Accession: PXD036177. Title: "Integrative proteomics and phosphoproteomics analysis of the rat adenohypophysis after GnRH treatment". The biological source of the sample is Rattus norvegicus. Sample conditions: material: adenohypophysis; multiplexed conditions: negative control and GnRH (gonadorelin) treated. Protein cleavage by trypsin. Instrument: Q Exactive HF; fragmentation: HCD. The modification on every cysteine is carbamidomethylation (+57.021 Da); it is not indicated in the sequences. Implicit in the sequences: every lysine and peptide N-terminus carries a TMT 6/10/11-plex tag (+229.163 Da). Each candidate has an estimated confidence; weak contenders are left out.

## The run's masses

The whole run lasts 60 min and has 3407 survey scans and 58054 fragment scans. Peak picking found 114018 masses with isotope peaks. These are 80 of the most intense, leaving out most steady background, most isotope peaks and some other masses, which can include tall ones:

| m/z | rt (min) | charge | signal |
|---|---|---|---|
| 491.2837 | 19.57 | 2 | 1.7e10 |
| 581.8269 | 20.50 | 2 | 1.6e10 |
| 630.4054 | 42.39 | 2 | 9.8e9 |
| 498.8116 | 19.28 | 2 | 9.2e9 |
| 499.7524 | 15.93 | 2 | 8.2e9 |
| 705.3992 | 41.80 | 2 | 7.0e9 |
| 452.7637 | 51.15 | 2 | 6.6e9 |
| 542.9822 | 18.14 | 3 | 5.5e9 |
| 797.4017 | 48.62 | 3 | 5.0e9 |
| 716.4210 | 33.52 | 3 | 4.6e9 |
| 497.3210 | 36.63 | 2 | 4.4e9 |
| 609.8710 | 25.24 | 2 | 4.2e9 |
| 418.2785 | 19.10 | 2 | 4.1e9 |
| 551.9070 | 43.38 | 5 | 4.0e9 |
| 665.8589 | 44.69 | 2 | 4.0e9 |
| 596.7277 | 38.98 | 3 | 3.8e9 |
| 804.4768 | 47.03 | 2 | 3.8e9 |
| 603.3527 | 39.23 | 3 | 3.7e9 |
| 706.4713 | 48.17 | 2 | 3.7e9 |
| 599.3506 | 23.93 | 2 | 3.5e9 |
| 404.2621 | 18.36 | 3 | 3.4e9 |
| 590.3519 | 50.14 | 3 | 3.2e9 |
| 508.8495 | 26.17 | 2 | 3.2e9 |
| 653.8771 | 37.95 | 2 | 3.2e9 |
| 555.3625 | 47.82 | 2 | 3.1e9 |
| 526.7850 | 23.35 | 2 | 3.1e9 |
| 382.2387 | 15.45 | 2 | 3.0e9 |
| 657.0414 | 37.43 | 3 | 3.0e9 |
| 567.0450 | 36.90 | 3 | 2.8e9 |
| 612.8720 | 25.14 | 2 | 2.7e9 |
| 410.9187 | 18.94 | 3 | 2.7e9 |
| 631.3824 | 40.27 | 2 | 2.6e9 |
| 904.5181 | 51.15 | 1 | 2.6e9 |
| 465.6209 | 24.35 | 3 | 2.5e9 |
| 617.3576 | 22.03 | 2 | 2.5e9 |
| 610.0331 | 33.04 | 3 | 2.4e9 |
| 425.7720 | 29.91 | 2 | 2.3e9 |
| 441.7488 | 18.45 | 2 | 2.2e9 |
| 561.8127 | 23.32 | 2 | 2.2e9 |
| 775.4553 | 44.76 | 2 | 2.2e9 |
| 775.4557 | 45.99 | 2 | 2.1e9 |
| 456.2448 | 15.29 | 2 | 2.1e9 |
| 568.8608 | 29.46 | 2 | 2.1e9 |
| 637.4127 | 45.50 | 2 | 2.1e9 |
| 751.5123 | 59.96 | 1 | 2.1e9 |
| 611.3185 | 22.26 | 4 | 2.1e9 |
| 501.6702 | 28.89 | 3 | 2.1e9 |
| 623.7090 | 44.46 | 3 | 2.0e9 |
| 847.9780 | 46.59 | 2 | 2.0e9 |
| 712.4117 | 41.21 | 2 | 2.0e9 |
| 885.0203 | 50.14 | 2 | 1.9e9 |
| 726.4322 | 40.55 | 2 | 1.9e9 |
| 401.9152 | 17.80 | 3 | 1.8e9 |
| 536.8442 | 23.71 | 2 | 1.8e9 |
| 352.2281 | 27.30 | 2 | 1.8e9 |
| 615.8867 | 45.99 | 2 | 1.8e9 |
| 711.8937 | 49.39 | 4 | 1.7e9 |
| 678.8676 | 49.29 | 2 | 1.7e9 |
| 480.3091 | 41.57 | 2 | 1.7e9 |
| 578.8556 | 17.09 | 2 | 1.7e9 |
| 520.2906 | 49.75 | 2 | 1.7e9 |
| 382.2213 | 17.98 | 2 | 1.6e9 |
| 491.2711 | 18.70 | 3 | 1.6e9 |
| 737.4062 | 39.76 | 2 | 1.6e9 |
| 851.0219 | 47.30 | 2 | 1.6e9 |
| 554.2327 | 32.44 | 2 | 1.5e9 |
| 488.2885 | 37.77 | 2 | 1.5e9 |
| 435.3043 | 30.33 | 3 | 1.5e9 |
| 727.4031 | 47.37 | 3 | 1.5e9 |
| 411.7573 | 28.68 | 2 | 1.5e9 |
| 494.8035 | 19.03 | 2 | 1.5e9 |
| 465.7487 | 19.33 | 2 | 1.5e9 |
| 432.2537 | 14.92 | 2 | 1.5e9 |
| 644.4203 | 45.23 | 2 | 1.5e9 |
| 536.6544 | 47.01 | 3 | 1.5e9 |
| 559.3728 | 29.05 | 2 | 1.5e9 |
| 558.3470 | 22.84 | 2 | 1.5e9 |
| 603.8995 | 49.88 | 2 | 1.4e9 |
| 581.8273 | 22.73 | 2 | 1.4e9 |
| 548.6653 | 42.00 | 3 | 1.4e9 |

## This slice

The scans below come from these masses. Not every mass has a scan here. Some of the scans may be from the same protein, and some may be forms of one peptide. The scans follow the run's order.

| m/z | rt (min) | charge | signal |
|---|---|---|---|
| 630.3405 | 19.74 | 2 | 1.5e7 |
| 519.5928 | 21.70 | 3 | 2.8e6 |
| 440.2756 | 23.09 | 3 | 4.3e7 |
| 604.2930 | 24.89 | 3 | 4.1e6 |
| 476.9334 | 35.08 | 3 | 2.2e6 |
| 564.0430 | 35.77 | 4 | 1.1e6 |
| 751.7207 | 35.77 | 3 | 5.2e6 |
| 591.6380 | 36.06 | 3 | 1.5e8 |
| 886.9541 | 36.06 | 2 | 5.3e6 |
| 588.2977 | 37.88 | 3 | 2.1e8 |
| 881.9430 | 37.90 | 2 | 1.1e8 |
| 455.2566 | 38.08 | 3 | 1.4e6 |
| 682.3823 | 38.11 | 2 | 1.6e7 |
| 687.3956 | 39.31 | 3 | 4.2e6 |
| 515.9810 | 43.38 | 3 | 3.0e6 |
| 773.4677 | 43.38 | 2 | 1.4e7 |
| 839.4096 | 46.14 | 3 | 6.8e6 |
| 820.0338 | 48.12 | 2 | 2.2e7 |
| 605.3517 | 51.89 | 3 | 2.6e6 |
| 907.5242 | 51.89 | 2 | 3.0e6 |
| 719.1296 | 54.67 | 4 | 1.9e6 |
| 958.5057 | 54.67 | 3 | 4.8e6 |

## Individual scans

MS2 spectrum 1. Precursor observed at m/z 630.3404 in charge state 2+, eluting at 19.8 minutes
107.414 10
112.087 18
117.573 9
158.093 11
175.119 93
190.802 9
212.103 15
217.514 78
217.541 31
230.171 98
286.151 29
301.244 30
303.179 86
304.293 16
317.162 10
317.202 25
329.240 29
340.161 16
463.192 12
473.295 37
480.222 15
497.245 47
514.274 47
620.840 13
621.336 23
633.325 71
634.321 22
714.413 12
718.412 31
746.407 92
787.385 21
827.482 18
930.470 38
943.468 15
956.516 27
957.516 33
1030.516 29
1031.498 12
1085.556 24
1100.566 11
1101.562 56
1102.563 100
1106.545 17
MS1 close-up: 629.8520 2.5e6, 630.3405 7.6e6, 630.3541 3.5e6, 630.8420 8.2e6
Assignment: SGVCIPNQR (99%)
From: Complement factor I (Cfi, Q9WUW3)
Peak labels:
107.414 10 none
112.087 18 imm R-NH3
117.573 9 none
158.093 11 y1-NH3
175.119 93 y1
190.802 9 none
212.103 15 internal-PN
217.514 78 none
217.541 31 none
230.171 98 intact tag
286.151 29 y2-NH3
301.244 30 none
303.179 86 y2
304.293 16 none
317.162 10 none
317.202 25 b1
329.240 29 none
340.161 16 internal-PNQ
463.192 12 none
473.295 37 b3
480.222 15 none
497.245 47 y4-NH3
514.274 47 y4
620.840 13 none
621.336 23 prec-H2O^2
633.325 71 b4
634.321 22 none
714.413 12 none
718.412 31 a5
746.407 92 b5
787.385 21 y6
827.482 18 none
930.470 38 none
943.468 15 y8
956.516 27 none
957.516 33 b7
1030.516 29 none
1031.498 12 none
1085.556 24 b8
1100.566 11 none
1101.562 56 none
1102.563 100 none
1106.545 17 none

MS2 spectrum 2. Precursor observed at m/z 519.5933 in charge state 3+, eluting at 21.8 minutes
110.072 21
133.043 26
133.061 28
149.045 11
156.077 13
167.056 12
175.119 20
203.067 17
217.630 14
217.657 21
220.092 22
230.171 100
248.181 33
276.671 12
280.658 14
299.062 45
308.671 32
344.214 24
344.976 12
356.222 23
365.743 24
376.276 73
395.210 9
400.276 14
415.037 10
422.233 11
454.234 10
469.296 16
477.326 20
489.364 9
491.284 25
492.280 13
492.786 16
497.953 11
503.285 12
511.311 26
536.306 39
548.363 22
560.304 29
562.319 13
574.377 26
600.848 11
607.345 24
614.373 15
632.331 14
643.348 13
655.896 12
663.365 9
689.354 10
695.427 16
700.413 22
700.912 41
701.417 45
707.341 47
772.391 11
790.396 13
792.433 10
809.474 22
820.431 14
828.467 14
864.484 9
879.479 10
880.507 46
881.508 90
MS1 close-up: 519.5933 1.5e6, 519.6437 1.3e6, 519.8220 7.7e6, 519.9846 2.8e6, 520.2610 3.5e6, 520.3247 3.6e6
Assignment: CIEGTCACK (90%)
From: Complement factor I (Cfi, Q9WUW3)
Peak labels:
110.072 21 none
133.043 26 imm C(cam)
133.061 28 none
149.045 11 none
156.077 13 none
167.056 12 none
175.119 20 none
203.067 17 none
217.630 14 none
217.657 21 none
220.092 22 none
230.171 100 intact tag
248.181 33 none
276.671 12 none
280.658 14 none
299.062 45 none
308.671 32 none
344.214 24 none
344.976 12 none
356.222 23 none
365.743 24 none
376.276 73 y1
395.210 9 none
400.276 14 none
415.037 10 none
422.233 11 none
454.234 10 none
469.296 16 none
477.326 20 none
489.364 9 none
491.284 25 none
492.280 13 none
492.786 16 none
497.953 11 none
503.285 12 b2
511.311 26 none
536.306 39 y2
548.363 22 none
560.304 29 none
562.319 13 none
574.377 26 none
600.848 11 none
607.345 24 y3
614.373 15 none
632.331 14 b3
643.348 13 none
655.896 12 none
663.365 9 none
689.354 10 b4
695.427 16 none
700.413 22 none
700.912 41 none
701.417 45 none
707.341 47 none
772.391 11 b5-H2O
790.396 13 b5
792.433 10 none
809.474 22 none
820.431 14 none
828.467 14 none
864.484 9 none
879.479 10 none
880.507 46 none
881.508 90 none

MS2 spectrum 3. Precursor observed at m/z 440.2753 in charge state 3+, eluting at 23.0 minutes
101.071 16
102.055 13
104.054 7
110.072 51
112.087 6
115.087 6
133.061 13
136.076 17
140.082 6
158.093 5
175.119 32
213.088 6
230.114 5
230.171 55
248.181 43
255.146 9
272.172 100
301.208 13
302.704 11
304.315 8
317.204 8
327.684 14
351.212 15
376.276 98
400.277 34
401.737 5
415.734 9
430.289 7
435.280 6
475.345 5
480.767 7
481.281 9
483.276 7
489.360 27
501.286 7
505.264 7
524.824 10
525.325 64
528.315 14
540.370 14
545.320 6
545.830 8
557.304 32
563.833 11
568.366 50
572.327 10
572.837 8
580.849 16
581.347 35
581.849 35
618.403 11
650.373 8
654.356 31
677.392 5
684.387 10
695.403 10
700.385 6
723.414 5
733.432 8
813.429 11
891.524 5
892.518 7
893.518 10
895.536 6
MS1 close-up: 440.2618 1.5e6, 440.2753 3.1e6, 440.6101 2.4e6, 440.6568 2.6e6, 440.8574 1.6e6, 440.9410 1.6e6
Assignment: SIRDEIK (95%)
From: Enhancer of mRNA-decapping protein 4 (Edc4, Q3ZAV8)
Peak labels:
101.071 16 none
102.055 13 imm E
104.054 7 none
110.072 51 none
112.087 6 imm R-NH3
115.087 6 none
133.061 13 none
136.076 17 none
140.082 6 none
158.093 5 none
175.119 32 none
213.088 6 none
230.114 5 none
230.171 55 intact tag
248.181 43 none
255.146 9 none
272.172 100 none
301.208 13 none
302.704 11 none
304.315 8 none
317.204 8 b1
327.684 14 none
351.212 15 b4^2
376.276 98 y1
400.277 34 none
401.737 5 none
415.734 9 b5^2
430.289 7 b2
435.280 6 none
475.345 5 none
480.767 7 none
481.281 9 none
483.276 7 none
489.360 27 y2
501.286 7 none
505.264 7 none
524.824 10 none
525.325 64 none
528.315 14 none
540.370 14 none
545.320 6 none
545.830 8 none
557.304 32 none
563.833 11 none
568.366 50 none
572.327 10 none
572.837 8 none
580.849 16 none
581.347 35 none
581.849 35 none
618.403 11 y3
650.373 8 none
654.356 31 none
677.392 5 none
684.387 10 b4-NH3
695.403 10 none
700.385 6 none
723.414 5 none
733.432 8 y4
813.429 11 b5-NH3
891.524 5 none
892.518 7 none
893.518 10 none
895.536 6 none

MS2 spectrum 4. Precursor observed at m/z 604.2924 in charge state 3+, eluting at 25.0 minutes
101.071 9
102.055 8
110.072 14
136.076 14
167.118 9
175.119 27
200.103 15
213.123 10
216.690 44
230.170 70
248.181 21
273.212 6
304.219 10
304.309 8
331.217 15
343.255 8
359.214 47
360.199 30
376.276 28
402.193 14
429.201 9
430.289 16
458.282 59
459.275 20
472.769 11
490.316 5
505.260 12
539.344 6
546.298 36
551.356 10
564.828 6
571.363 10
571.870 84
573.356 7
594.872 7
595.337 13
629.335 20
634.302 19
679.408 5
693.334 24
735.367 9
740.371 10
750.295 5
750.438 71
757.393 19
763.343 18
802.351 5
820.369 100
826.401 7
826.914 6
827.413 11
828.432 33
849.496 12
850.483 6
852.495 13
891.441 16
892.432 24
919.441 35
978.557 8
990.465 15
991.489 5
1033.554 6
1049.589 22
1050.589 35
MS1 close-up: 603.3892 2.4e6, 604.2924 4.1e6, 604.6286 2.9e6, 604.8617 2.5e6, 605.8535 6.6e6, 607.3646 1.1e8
Assignment: GW[Dioxidation]EEGVAQM[Oxidation]SVGQR (90%)
From: Peptidyl-prolyl cis-trans isomerase FKBP1A (Fkbp1a, Q62658)
Peak labels:
101.071 9 imm Q
102.055 8 imm E
110.072 14 none
136.076 14 none
167.118 9 none
175.119 27 y1
200.103 15 none
213.123 10 none
216.690 44 none
230.170 70 intact tag
248.181 21 none
273.212 6 none
304.219 10 none
304.309 8 none
331.217 15 none
343.255 8 none
359.214 47 none
360.199 30 y3
376.276 28 none
402.193 14 y7-H2O^2
429.201 9 none
430.289 16 none
458.282 59 none
459.275 20 none
472.769 11 none
490.316 5 none
505.260 12 b2
539.344 6 none
546.298 36 y5
551.356 10 none
564.828 6 none
571.363 10 none
571.870 84 none
573.356 7 none
594.872 7 none
595.337 13 none
629.335 20 y6-CH4SO
634.302 19 b3
679.408 5 none
693.334 24 y6
735.367 9 none
740.371 10 none
750.295 5 none
750.438 71 none
757.393 19 y7-CH4SO
763.343 18 b4
802.351 5 b5-H2O
820.369 100 b5
826.401 7 none
826.914 6 none
827.413 11 none
828.432 33 y8-CH4SO
849.496 12 none
850.483 6 none
852.495 13 none
891.441 16 a6
892.432 24 y8
919.441 35 b6
978.557 8 none
990.465 15 b7
991.489 5 y9
1033.554 6 none
1049.589 22 none
1050.589 35 none

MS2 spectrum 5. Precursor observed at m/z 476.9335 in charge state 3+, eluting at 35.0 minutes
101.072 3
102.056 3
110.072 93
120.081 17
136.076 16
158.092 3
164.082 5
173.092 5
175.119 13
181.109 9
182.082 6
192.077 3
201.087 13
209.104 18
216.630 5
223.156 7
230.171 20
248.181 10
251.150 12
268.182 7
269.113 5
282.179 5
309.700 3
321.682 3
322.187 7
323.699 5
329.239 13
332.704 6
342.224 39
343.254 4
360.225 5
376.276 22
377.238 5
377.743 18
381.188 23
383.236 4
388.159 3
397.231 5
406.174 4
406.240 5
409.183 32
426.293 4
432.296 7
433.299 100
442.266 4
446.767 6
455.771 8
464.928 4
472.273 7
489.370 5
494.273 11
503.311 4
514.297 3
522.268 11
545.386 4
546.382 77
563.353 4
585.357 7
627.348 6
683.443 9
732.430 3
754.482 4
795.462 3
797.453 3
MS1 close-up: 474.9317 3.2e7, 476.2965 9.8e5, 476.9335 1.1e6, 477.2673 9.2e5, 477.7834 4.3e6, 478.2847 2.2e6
Assignment: VPHTFVIHSY (95%)
From: Serine/threonine-protein kinase D1 (Prkd1, Q9WTQ1)
Peak labels:
101.072 3 none
102.056 3 none
110.072 93 imm H
120.081 17 imm F
136.076 16 imm Y
158.092 3 none
164.082 5 none
173.092 5 none
175.119 13 none
181.109 9 none
182.082 6 y1
192.077 3 none
201.087 13 none
209.104 18 none
216.630 5 none
223.156 7 none
230.171 20 intact tag
248.181 10 none
251.150 12 none
268.182 7 none
269.113 5 y2
282.179 5 b3^2
309.700 3 none
321.682 3 none
322.187 7 none
323.699 5 b4-H2O^2
329.239 13 b1
332.704 6 b4^2
342.224 39 none
343.254 4 none
360.225 5 none
376.276 22 none
377.238 5 none
377.743 18 none
381.188 23 none
383.236 4 none
388.159 3 y3-H2O
397.231 5 b5-H2O^2
406.174 4 y3
406.240 5 b5^2
409.183 32 none
426.293 4 b2
432.296 7 none
433.299 100 none
442.266 4 none
446.767 6 b6-H2O^2
455.771 8 b6^2
464.928 4 none
472.273 7 none
489.370 5 none
494.273 11 none
503.311 4 b7-H2O^2
514.297 3 none
522.268 11 none
545.386 4 none
546.382 77 none
563.353 4 b3
585.357 7 none
627.348 6 none
683.443 9 none
732.430 3 none
754.482 4 none
795.462 3 none
797.453 3 none

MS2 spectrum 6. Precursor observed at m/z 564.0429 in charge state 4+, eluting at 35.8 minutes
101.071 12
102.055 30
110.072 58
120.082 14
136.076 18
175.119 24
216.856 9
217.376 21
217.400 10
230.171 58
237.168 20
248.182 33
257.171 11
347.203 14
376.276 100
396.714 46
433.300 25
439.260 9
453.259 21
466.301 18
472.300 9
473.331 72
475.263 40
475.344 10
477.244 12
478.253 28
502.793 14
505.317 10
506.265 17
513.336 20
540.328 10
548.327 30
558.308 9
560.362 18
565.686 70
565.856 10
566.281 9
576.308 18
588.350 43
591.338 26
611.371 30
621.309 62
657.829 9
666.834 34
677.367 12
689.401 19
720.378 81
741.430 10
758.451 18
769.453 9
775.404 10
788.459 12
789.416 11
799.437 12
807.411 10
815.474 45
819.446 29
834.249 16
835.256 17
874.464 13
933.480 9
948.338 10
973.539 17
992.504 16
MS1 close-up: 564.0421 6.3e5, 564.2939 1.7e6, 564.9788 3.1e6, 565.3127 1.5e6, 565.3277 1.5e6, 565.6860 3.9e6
Assignment: GQTCVVHYTGMLEDGK (99%)
From: Peptidyl-prolyl cis-trans isomerase FKBP1A (Fkbp1a, Q62658)
Peak labels:
101.071 12 imm Q
102.055 30 imm E
110.072 58 imm H
120.082 14 none
136.076 18 imm Y
175.119 24 none
216.856 9 none
217.376 21 none
217.400 10 none
230.171 58 intact tag
237.168 20 none
248.182 33 none
257.171 11 none
347.203 14 none
376.276 100 y1
396.714 46 none
433.300 25 y2
439.260 9 none
453.259 21 none
466.301 18 none
472.300 9 none
473.331 72 none
475.263 40 none
475.344 10 none
477.244 12 none
478.253 28 none
502.793 14 none
505.317 10 none
506.265 17 b7^2
513.336 20 none
540.328 10 none
548.327 30 y3
558.308 9 none
560.362 18 none
565.686 70 none
565.856 10 none
566.281 9 none
576.308 18 none
588.350 43 none
591.338 26 none
611.371 30 none
621.309 62 none
657.829 9 b10-H2O^2
666.834 34 b10^2
677.367 12 y4
689.401 19 none
720.378 81 none
741.430 10 none
758.451 18 none
769.453 9 none
775.404 10 b5
788.459 12 none
789.416 11 y12^2
799.437 12 none
807.411 10 none
815.474 45 none
819.446 29 none
834.249 16 none
835.256 17 none
874.464 13 b6
933.480 9 none
948.338 10 none
973.539 17 none
992.504 16 none

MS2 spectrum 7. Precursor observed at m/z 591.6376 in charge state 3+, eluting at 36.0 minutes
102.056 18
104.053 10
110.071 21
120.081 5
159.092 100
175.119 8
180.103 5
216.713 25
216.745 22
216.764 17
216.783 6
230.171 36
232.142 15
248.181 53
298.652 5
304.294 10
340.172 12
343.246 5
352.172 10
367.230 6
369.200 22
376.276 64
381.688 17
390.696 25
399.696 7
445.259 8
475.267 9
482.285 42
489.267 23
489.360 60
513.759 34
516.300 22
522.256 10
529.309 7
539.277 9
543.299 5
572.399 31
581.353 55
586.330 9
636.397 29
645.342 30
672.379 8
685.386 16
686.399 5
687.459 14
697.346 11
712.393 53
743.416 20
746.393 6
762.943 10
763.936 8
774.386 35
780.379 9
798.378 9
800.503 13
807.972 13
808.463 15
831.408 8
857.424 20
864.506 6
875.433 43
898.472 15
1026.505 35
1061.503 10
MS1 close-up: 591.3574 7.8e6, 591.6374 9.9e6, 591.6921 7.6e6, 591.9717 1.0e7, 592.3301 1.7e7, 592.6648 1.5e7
Assignment: NTAEETWMVIHGR (99%)
From: Cytochrome b5 type B (Cyb5b, P04166)
Peak labels:
102.056 18 imm E
104.053 10 imm M
110.071 21 imm H
120.081 5 none
159.092 100 imm W
175.119 8 y1
180.103 5 none
216.713 25 none
216.745 22 none
216.764 17 none
216.783 6 none
230.171 36 intact tag
232.142 15 y2
248.181 53 none
298.652 5 none
304.294 10 none
340.172 12 none
343.246 5 none
352.172 10 y3-NH3
367.230 6 none
369.200 22 y3
376.276 64 none
381.688 17 none
390.696 25 none
399.696 7 none
445.259 8 b2
475.267 9 none
482.285 42 y4
489.267 23 none
489.360 60 none
513.759 34 none
516.300 22 b3
522.256 10 none
529.309 7 none
539.277 9 none
543.299 5 none
572.399 31 none
581.353 55 y5
586.330 9 none
636.397 29 none
645.342 30 b4
672.379 8 none
685.386 16 none
686.399 5 none
687.459 14 none
697.346 11 none
712.393 53 y6
743.416 20 none
746.393 6 a5
762.943 10 none
763.936 8 none
774.386 35 b5
780.379 9 none
798.378 9 none
800.503 13 none
807.972 13 none
808.463 15 none
831.408 8 none
857.424 20 b6-H2O
864.506 6 none
875.433 43 b6
898.472 15 y7
1026.505 35 none
1061.503 10 b7

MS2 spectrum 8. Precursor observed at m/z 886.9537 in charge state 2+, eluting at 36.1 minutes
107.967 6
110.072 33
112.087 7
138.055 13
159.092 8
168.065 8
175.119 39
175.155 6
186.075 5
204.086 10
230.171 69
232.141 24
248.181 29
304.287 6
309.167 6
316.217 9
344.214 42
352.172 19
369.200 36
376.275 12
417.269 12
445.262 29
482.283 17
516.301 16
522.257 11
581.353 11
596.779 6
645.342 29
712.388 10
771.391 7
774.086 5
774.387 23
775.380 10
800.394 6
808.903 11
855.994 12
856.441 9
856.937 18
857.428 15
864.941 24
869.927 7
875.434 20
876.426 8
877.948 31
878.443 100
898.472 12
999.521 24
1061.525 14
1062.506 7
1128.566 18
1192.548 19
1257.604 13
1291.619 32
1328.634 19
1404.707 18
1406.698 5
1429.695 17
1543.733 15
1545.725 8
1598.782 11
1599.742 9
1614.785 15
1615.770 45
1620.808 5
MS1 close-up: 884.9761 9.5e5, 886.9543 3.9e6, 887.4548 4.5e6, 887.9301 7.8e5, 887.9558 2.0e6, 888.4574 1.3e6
Same neutral mass as scan 7, at another charge and at about the same time. The peaks in common include that scan's b7, y1, y2, y3, y4, y5, y6 and y7.
Assignment: NTAEETWMVIHGR (99%)
From: Cytochrome b5 type B (Cyb5b, P04166)
Peak labels:
107.967 6 none
110.072 33 imm H
112.087 7 imm R-NH3
138.055 13 none
159.092 8 imm W
168.065 8 none
175.119 39 y1
175.155 6 none
186.075 5 none
204.086 10 none
230.171 69 intact tag
232.141 24 y2
248.181 29 none
304.287 6 none
309.167 6 none
316.217 9 a1
344.214 42 b1
352.172 19 y3-NH3
369.200 36 y3
376.275 12 none
417.269 12 a2
445.262 29 b2
482.283 17 y4
516.301 16 b3
522.257 11 none
581.353 11 y5
596.779 6 none
645.342 29 b4
712.388 10 y6
771.391 7 b11^2
774.086 5 none
774.387 23 b5
775.380 10 none
800.394 6 none
808.903 11 none
855.994 12 none
856.441 9 none
856.937 18 none
857.428 15 b6-H2O
864.941 24 none
869.927 7 none
875.434 20 b6
876.426 8 none
877.948 31 prec-H2O^2
878.443 100 prec-NH3^2
898.472 12 y7
999.521 24 y8
1061.525 14 b7
1062.506 7 none
1128.566 18 y9
1192.548 19 b8
1257.604 13 y10
1291.619 32 b9
1328.634 19 y11
1404.707 18 b10
1406.698 5 none
1429.695 17 y12
1543.733 15 none
1545.725 8 none
1598.782 11 b12
1599.742 9 none
1614.785 15 none
1615.770 45 none
1620.808 5 none

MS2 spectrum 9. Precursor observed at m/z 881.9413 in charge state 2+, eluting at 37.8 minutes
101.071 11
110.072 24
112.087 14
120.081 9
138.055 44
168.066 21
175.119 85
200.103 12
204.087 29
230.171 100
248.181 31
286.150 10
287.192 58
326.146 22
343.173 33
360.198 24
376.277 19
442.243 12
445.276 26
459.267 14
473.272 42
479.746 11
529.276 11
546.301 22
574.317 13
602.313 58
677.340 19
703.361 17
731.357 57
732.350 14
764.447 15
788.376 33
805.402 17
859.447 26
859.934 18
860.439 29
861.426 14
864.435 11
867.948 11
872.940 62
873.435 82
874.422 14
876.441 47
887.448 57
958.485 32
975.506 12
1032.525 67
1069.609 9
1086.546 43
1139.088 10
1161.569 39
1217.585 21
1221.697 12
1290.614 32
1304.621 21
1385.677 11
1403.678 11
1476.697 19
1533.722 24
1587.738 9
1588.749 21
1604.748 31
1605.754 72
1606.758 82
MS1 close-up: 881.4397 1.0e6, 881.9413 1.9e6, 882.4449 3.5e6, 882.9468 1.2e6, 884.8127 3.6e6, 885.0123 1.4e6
Compared with scan 4, the neutral mass is about 47.99 Da lighter. Recurring here: that scan's y1, y3 and y5.
Assignment: GWEEGVAQMSVGQR (99%)
From: Peptidyl-prolyl cis-trans isomerase FKBP1A (Fkbp1a, Q62658)
Peak labels:
101.071 11 imm Q
110.072 24 none
112.087 14 imm R-NH3
120.081 9 none
138.055 44 none
168.066 21 none
175.119 85 y1
200.103 12 internal-AQ
204.087 29 none
230.171 100 intact tag
248.181 31 none
286.150 10 y2-NH3
287.192 58 b1
326.146 22 none
343.173 33 y3-NH3
360.198 24 y3
376.277 19 none
442.243 12 y4-NH3
445.276 26 a2
459.267 14 y4
473.272 42 b2
479.746 11 y9-NH3^2
529.276 11 y5-NH3
546.301 22 y5
574.317 13 a3
602.313 58 b3
677.340 19 y6
703.361 17 a4
731.357 57 b4
732.350 14 none
764.447 15 none
788.376 33 b5
805.402 17 y7
859.447 26 a6
859.934 18 none
860.439 29 none
861.426 14 none
864.435 11 none
867.948 11 none
872.940 62 prec-H2O^2
873.435 82 prec-NH3^2
874.422 14 none
876.441 47 y8
887.448 57 b6
958.485 32 b7
975.506 12 y9
1032.525 67 y10
1069.609 9 none
1086.546 43 b8
1139.088 10 none
1161.569 39 y11
1217.585 21 b9
1221.697 12 none
1290.614 32 y12
1304.621 21 b10
1385.677 11 b11-H2O
1403.678 11 b11
1476.697 19 y13
1533.722 24 none
1587.738 9 none
1588.749 21 b13
1604.748 31 none
1605.754 72 none
1606.758 82 none

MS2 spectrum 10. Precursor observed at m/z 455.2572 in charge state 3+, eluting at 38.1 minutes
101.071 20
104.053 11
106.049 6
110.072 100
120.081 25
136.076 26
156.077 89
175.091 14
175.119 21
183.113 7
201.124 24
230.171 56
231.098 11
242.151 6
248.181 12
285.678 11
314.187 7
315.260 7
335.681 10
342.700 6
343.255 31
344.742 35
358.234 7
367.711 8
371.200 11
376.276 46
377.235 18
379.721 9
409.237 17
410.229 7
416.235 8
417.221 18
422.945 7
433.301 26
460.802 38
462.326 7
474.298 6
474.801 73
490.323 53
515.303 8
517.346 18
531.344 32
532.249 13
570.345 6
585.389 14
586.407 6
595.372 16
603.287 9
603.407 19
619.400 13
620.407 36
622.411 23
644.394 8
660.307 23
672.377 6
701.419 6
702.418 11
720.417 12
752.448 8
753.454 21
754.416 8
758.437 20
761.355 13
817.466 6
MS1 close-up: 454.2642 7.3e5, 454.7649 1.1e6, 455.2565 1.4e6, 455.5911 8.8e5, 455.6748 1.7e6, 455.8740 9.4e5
Assignment: FLITGADQNR (99%)
From: Enhancer of mRNA-decapping protein 4 (Edc4, Q3ZAV8)
Peak labels:
101.071 20 imm Q
104.053 11 none
106.049 6 none
110.072 100 none
120.081 25 imm F
136.076 26 none
156.077 89 none
175.091 14 none
175.119 21 y1
183.113 7 none
201.124 24 none
230.171 56 intact tag
231.098 11 none
242.151 6 none
248.181 12 none
285.678 11 none
314.187 7 none
315.260 7 none
335.681 10 none
342.700 6 none
343.255 31 none
344.742 35 none
358.234 7 none
367.711 8 none
371.200 11 none
376.276 46 none
377.235 18 b1
379.721 9 none
409.237 17 none
410.229 7 none
416.235 8 none
417.221 18 y3
422.945 7 none
433.301 26 none
460.802 38 none
462.326 7 a2
474.298 6 none
474.801 73 none
490.323 53 b2
515.303 8 none
517.346 18 none
531.344 32 none
532.249 13 y4
570.345 6 none
585.389 14 none
586.407 6 none
595.372 16 none
603.287 9 y5
603.407 19 b3
619.400 13 none
620.407 36 none
622.411 23 none
644.394 8 none
660.307 23 y6
672.377 6 none
701.419 6 none
702.418 11 none
720.417 12 none
752.448 8 none
753.454 21 none
754.416 8 none
758.437 20 none
761.355 13 y7
817.466 6 none

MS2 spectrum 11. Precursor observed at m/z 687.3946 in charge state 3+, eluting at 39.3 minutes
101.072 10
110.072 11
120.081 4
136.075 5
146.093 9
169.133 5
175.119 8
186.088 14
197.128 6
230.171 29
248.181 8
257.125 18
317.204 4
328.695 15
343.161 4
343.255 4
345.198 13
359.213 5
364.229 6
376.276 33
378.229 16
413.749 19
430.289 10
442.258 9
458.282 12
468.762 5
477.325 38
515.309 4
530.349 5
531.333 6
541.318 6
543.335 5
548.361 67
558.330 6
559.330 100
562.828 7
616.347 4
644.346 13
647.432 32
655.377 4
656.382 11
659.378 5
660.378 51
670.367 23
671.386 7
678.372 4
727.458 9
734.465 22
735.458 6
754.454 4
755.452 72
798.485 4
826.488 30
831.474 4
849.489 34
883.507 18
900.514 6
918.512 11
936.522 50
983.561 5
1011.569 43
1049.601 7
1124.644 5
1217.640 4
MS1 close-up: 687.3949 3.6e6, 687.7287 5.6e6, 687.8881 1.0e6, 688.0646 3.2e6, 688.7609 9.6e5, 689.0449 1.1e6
Assignment: SLEPVAGQLSN[Deamidated]SVATK (99%)
From: Enhancer of mRNA-decapping protein 4 (Edc4, Q3ZAV8)
Peak labels:
101.072 10 imm Q
110.072 11 none
120.081 4 none
136.075 5 none
146.093 9 none
169.133 5 internal-PV-CO
175.119 8 none
186.088 14 internal-GQ
197.128 6 internal-PV
230.171 29 intact tag
248.181 8 none
257.125 18 internal-AGQ
317.204 4 b1
328.695 15 none
343.161 4 none
343.255 4 none
345.198 13 none
359.213 5 none
364.229 6 none
376.276 33 y1
378.229 16 none
413.749 19 none
430.289 10 b2
442.258 9 none
458.282 12 none
468.762 5 y7^2
477.325 38 y2
515.309 4 none
530.349 5 y3-H2O
531.333 6 a3
541.318 6 b3-H2O
543.335 5 none
548.361 67 y3
558.330 6 none
559.330 100 b3
562.828 7 none
616.347 4 none
644.346 13 none
647.432 32 y4
655.377 4 none
656.382 11 b4
659.378 5 none
660.378 51 none
670.367 23 none
671.386 7 none
678.372 4 none
727.458 9 a5
734.465 22 y5
735.458 6 none
754.454 4 none
755.452 72 b5
798.485 4 none
826.488 30 b6
831.474 4 y6-H2O
849.489 34 y6
883.507 18 b7
900.514 6 none
918.512 11 y7-H2O
936.522 50 y7
983.561 5 none
1011.569 43 b8
1049.601 7 y8
1124.644 5 b9
1217.640 4 none

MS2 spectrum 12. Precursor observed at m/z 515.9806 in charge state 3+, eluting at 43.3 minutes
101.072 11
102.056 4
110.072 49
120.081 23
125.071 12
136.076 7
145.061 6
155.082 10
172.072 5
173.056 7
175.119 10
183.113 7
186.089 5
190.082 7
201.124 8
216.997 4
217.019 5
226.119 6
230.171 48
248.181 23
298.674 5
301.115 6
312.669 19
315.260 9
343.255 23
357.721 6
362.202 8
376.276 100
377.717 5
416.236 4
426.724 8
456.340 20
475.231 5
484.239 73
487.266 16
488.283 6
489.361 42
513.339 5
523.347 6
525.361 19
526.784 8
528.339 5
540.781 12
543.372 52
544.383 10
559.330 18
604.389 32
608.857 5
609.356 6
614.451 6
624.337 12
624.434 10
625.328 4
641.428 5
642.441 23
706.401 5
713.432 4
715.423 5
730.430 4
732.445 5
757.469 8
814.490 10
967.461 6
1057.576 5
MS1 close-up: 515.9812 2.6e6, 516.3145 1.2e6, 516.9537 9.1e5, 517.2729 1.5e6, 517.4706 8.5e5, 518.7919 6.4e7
Assignment: ILSVN[Deamidated]GQDLK (99%)
From: Synaptojanin-2-binding protein (Synj2bp, Q9WVJ4)
Peak labels:
101.072 11 imm Q
102.056 4 none
110.072 49 none
120.081 23 none
125.071 12 none
136.076 7 none
145.061 6 internal-N[Deamidated]G-CO
155.082 10 none
172.072 5 none
173.056 7 internal-N[Deamidated]G
175.119 10 none
183.113 7 internal-LS-H2O
186.089 5 internal-GQ
190.082 7 none
201.124 8 internal-LS
216.997 4 none
217.019 5 none
226.119 6 none
230.171 48 intact tag
248.181 23 none
298.674 5 none
301.115 6 internal-N[Deamidated]GQ
312.669 19 none
315.260 9 a1
343.255 23 b1
357.721 6 y4-H2O^2
362.202 8 none
376.276 100 y1
377.717 5 none
416.236 4 none
426.724 8 none
456.340 20 b2
475.231 5 none
484.239 73 none
487.266 16 none
488.283 6 none
489.361 42 y2
513.339 5 none
523.347 6 none
525.361 19 b3-H2O
526.784 8 none
528.339 5 none
540.781 12 none
543.372 52 b3
544.383 10 none
559.330 18 none
604.389 32 y3
608.857 5 none
609.356 6 none
614.451 6 none
624.337 12 none
624.434 10 b4-H2O
625.328 4 none
641.428 5 none
642.441 23 b4
706.401 5 none
713.432 4 none
715.423 5 y4-NH3
730.430 4 none
732.445 5 y4
757.469 8 b5
814.490 10 b6
967.461 6 none
1057.576 5 b8

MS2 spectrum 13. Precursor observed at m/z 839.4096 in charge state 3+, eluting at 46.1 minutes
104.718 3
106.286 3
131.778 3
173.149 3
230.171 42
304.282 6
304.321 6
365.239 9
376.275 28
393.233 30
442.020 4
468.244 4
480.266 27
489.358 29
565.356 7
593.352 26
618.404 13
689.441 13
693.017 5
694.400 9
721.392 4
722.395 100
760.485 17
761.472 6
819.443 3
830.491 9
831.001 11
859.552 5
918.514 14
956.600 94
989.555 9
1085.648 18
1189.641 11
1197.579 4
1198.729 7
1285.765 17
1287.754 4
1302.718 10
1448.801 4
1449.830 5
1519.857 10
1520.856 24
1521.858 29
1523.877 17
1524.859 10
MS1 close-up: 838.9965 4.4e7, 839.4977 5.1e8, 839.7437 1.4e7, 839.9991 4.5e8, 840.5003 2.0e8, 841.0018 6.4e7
Assignment: none found
Part of the spectrum fits: YSLEPVAAELK [z=2] - y1 376.275, b2 480.266, y2 489.358, b3 593.352, y3 618.404, y4 689.441, b4 722.395, b5 819.443, b6 918.514, y7 956.600, b7 989.555, y8 1085.648, y9 1198.729, b10 1302.718

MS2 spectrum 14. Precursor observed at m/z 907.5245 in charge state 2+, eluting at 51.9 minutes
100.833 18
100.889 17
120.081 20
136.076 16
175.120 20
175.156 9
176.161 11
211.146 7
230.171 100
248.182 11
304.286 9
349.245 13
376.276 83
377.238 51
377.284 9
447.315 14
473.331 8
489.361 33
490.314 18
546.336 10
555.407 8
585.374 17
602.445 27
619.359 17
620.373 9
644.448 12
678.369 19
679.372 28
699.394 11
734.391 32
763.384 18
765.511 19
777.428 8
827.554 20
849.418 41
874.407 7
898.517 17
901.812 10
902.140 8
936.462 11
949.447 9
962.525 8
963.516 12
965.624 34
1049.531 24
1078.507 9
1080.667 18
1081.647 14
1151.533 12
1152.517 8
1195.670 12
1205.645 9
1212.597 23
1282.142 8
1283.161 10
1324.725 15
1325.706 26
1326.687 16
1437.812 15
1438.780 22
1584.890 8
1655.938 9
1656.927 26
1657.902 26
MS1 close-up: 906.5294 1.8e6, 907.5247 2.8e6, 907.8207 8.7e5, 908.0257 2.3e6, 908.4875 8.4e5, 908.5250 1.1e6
Assignment: FLEDDSLYLLK (99%)
From: Post-GPI attachment to proteins factor 3 (Pgap3, A0ABZ3NNL2)
Peak labels:
100.833 18 none
100.889 17 none
120.081 20 imm F
136.076 16 imm Y
175.120 20 none
175.156 9 none
176.161 11 none
211.146 7 none
230.171 100 intact tag
248.182 11 none
304.286 9 none
349.245 13 a1
376.276 83 y1
377.238 51 b1
377.284 9 none
447.315 14 none
473.331 8 none
489.361 33 y2
490.314 18 b2
546.336 10 none
555.407 8 none
585.374 17 none
602.445 27 y3
619.359 17 b3
620.373 9 none
644.448 12 none
678.369 19 none
679.372 28 none
699.394 11 none
734.391 32 b4
763.384 18 none
765.511 19 y4
777.428 8 none
827.554 20 none
849.418 41 b5
874.407 7 none
898.517 17 prec-H2O^2
901.812 10 none
902.140 8 none
936.462 11 b6
949.447 9 none
962.525 8 none
963.516 12 none
965.624 34 y6
1049.531 24 b7
1078.507 9 none
1080.667 18 y7
1081.647 14 none
1151.533 12 none
1152.517 8 none
1195.670 12 y8
1205.645 9 none
1212.597 23 b8
1282.142 8 none
1283.161 10 none
1324.725 15 y9
1325.706 26 b9
1326.687 16 none
1437.812 15 y10
1438.780 22 b10
1584.890 8 none
1655.938 9 none
1656.927 26 none
1657.902 26 none

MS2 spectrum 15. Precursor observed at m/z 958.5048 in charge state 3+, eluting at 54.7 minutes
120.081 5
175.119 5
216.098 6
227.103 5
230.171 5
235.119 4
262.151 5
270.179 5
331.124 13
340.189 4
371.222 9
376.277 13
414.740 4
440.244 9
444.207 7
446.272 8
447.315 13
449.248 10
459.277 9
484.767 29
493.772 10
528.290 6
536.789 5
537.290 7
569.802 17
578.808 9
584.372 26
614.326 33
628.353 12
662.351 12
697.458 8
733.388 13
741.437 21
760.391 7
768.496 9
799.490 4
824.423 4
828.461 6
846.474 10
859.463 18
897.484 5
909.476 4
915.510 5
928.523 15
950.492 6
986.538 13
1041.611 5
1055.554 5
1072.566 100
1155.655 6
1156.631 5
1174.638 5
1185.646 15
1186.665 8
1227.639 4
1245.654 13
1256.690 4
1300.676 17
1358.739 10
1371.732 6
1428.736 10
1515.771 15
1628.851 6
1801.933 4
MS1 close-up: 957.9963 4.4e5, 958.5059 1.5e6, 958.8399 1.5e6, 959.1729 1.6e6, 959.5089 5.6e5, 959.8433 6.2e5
Assignment: SPDVISSASTALSQDIPEIASEALSR (99%)
From: Enhancer of mRNA-decapping protein 4 (Edc4, Q3ZAV8)
Peak labels:
120.081 5 none
175.119 5 y1
216.098 6 internal-SQ
227.103 5 internal-PE
230.171 5 intact tag
235.119 4 none
262.151 5 y2
270.179 5 none
331.124 13 internal-SQD
340.189 4 internal-IPE
371.222 9 none
376.277 13 none
414.740 4 none
440.244 9 none
444.207 7 internal-LSQD
446.272 8 y4
447.315 13 none
449.248 10 none
459.277 9 none
484.767 29 none
493.772 10 none
528.290 6 none
536.789 5 y10^2
537.290 7 y10^2 isotope
569.802 17 none
578.808 9 none
584.372 26 none
614.326 33 none
628.353 12 b4
662.351 12 y6
697.458 8 none
733.388 13 y7
741.437 21 b5
760.391 7 none
768.496 9 none
799.490 4 none
824.423 4 none
828.461 6 b6
846.474 10 y8
859.463 18 none
897.484 5 b7-H2O
909.476 4 none
915.510 5 b7
928.523 15 none
950.492 6 none
986.538 13 b8
1041.611 5 none
1055.554 5 b9-H2O
1072.566 100 y10
1155.655 6 none
1156.631 5 none
1174.638 5 none
1185.646 15 y11
1186.665 8 none
1227.639 4 b11-H2O
1245.654 13 b11
1256.690 4 none
1300.676 17 y12
1358.739 10 b12
1371.732 6 none
1428.736 10 y13
1515.771 15 y14
1628.851 6 y15
1801.933 4 b16

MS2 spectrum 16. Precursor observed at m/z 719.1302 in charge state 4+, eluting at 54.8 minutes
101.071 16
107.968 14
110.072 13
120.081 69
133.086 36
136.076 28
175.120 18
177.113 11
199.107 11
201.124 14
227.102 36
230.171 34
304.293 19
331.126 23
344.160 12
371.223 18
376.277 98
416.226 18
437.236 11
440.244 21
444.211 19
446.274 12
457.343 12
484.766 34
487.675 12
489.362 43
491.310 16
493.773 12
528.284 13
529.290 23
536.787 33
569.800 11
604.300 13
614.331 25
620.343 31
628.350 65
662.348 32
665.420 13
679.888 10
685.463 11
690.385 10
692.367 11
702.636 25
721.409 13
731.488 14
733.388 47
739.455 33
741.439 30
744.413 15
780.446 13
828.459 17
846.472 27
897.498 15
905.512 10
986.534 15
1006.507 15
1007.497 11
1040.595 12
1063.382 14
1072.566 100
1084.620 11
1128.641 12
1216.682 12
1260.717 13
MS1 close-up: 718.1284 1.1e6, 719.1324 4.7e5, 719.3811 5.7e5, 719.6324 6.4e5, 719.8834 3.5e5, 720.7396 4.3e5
Same neutral mass as scan 15, at another charge and at about the same time. The peaks in common include that scan's b8, y1, y4, y6, y7, y8, y10 and y10^2.
Assignment: SPDVISSASTALSQDIPEIASEALSR (90%)
From: Enhancer of mRNA-decapping protein 4 (Edc4, Q3ZAV8)
Peak labels:
101.071 16 imm Q
107.968 14 none
110.072 13 none
120.081 69 none
133.086 36 none
136.076 28 none
175.120 18 y1
177.113 11 none
199.107 11 none
201.124 14 none
227.102 36 none
230.171 34 intact tag
304.293 19 none
331.126 23 internal-SQD
344.160 12 none
371.223 18 none
376.277 98 none
416.226 18 none
437.236 11 none
440.244 21 none
444.211 19 internal-LSQD
446.274 12 y4
457.343 12 none
484.766 34 none
487.675 12 none
489.362 43 none
491.310 16 none
493.773 12 none
528.284 13 none
529.290 23 b3
536.787 33 y10^2
569.800 11 none
604.300 13 none
614.331 25 none
620.343 31 none
628.350 65 b4
662.348 32 y6
665.420 13 none
679.888 10 none
685.463 11 none
690.385 10 none
692.367 11 none
702.636 25 none
721.409 13 none
731.488 14 none
733.388 47 y7
739.455 33 none
741.439 30 b5
744.413 15 none
780.446 13 none
828.459 17 b6
846.472 27 y8
897.498 15 b7-H2O
905.512 10 none
986.534 15 b8
1006.507 15 none
1007.497 11 none
1040.595 12 none
1063.382 14 none
1072.566 100 y10
1084.620 11 none
1128.641 12 none
1216.682 12 none
1260.717 13 none

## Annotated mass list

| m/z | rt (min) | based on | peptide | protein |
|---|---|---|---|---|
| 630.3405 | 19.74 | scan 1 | SGVCIPNQR | Cfi |
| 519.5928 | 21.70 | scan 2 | CIEGTCACK | Cfi |
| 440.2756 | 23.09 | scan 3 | SIRDEIK | Edc4 |
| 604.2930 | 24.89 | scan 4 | GW[Dioxidation]EEGVAQM[Oxidation]SVGQR | Fkbp1a |
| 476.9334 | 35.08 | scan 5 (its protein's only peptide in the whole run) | VPHTFVIHSY | Prkd1 (rests on one peptide) |
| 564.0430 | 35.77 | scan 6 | GQTCVVHYTGMLEDGK | Fkbp1a |
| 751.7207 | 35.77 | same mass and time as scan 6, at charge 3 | GQTCVVHYTGMLEDGK | Fkbp1a |
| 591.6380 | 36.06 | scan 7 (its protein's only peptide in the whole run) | NTAEETWMVIHGR | Cyb5b (rests on one peptide) |
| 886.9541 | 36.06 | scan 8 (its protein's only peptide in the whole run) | NTAEETWMVIHGR | Cyb5b (rests on one peptide) |
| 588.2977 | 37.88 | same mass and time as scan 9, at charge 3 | GWEEGVAQMSVGQR | Fkbp1a |
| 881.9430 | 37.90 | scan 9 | GWEEGVAQMSVGQR | Fkbp1a |
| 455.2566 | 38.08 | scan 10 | FLITGADQNR | Edc4 |
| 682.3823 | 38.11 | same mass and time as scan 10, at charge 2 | FLITGADQNR | Edc4 |
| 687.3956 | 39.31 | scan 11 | SLEPVAGQLSN[Deamidated]SVATK | Edc4 |
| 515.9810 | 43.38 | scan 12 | ILSVN[Deamidated]GQDLK | Synj2bp |
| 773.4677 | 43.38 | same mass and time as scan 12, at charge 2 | ILSVN[Deamidated]GQDLK | Synj2bp |
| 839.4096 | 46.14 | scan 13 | unknown | - |
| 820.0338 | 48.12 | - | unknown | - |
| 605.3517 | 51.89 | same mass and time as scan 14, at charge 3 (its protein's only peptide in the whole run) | FLEDDSLYLLK | Pgap3 (rests on one peptide) |
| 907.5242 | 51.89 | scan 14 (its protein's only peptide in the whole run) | FLEDDSLYLLK | Pgap3 (rests on one peptide) |
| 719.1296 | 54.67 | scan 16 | SPDVISSASTALSQDIPEIASEALSR | Edc4 |
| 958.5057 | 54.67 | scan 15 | SPDVISSASTALSQDIPEIASEALSR | Edc4 |

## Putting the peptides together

- Scans 1 and 2: 2 peptides of Complement factor I (Cfi, Q9WUW3). These scans cover residues 57-65 and 273-281 of its 604 residues.
- Scans 3, 10, 11, 15 and 16: 4 peptides of Enhancer of mRNA-decapping protein 4 (Edc4, Q3ZAV8). These scans cover residues 369-378, 734-759, 1048-1054 and 1064-1079 of its 1407 residues.
- Scans 4, 6 and 9: 2 peptides of Peptidyl-prolyl cis-trans isomerase FKBP1A (Fkbp1a, Q62658). These scans cover residues 20-35 and 59-72 of its 108 residues.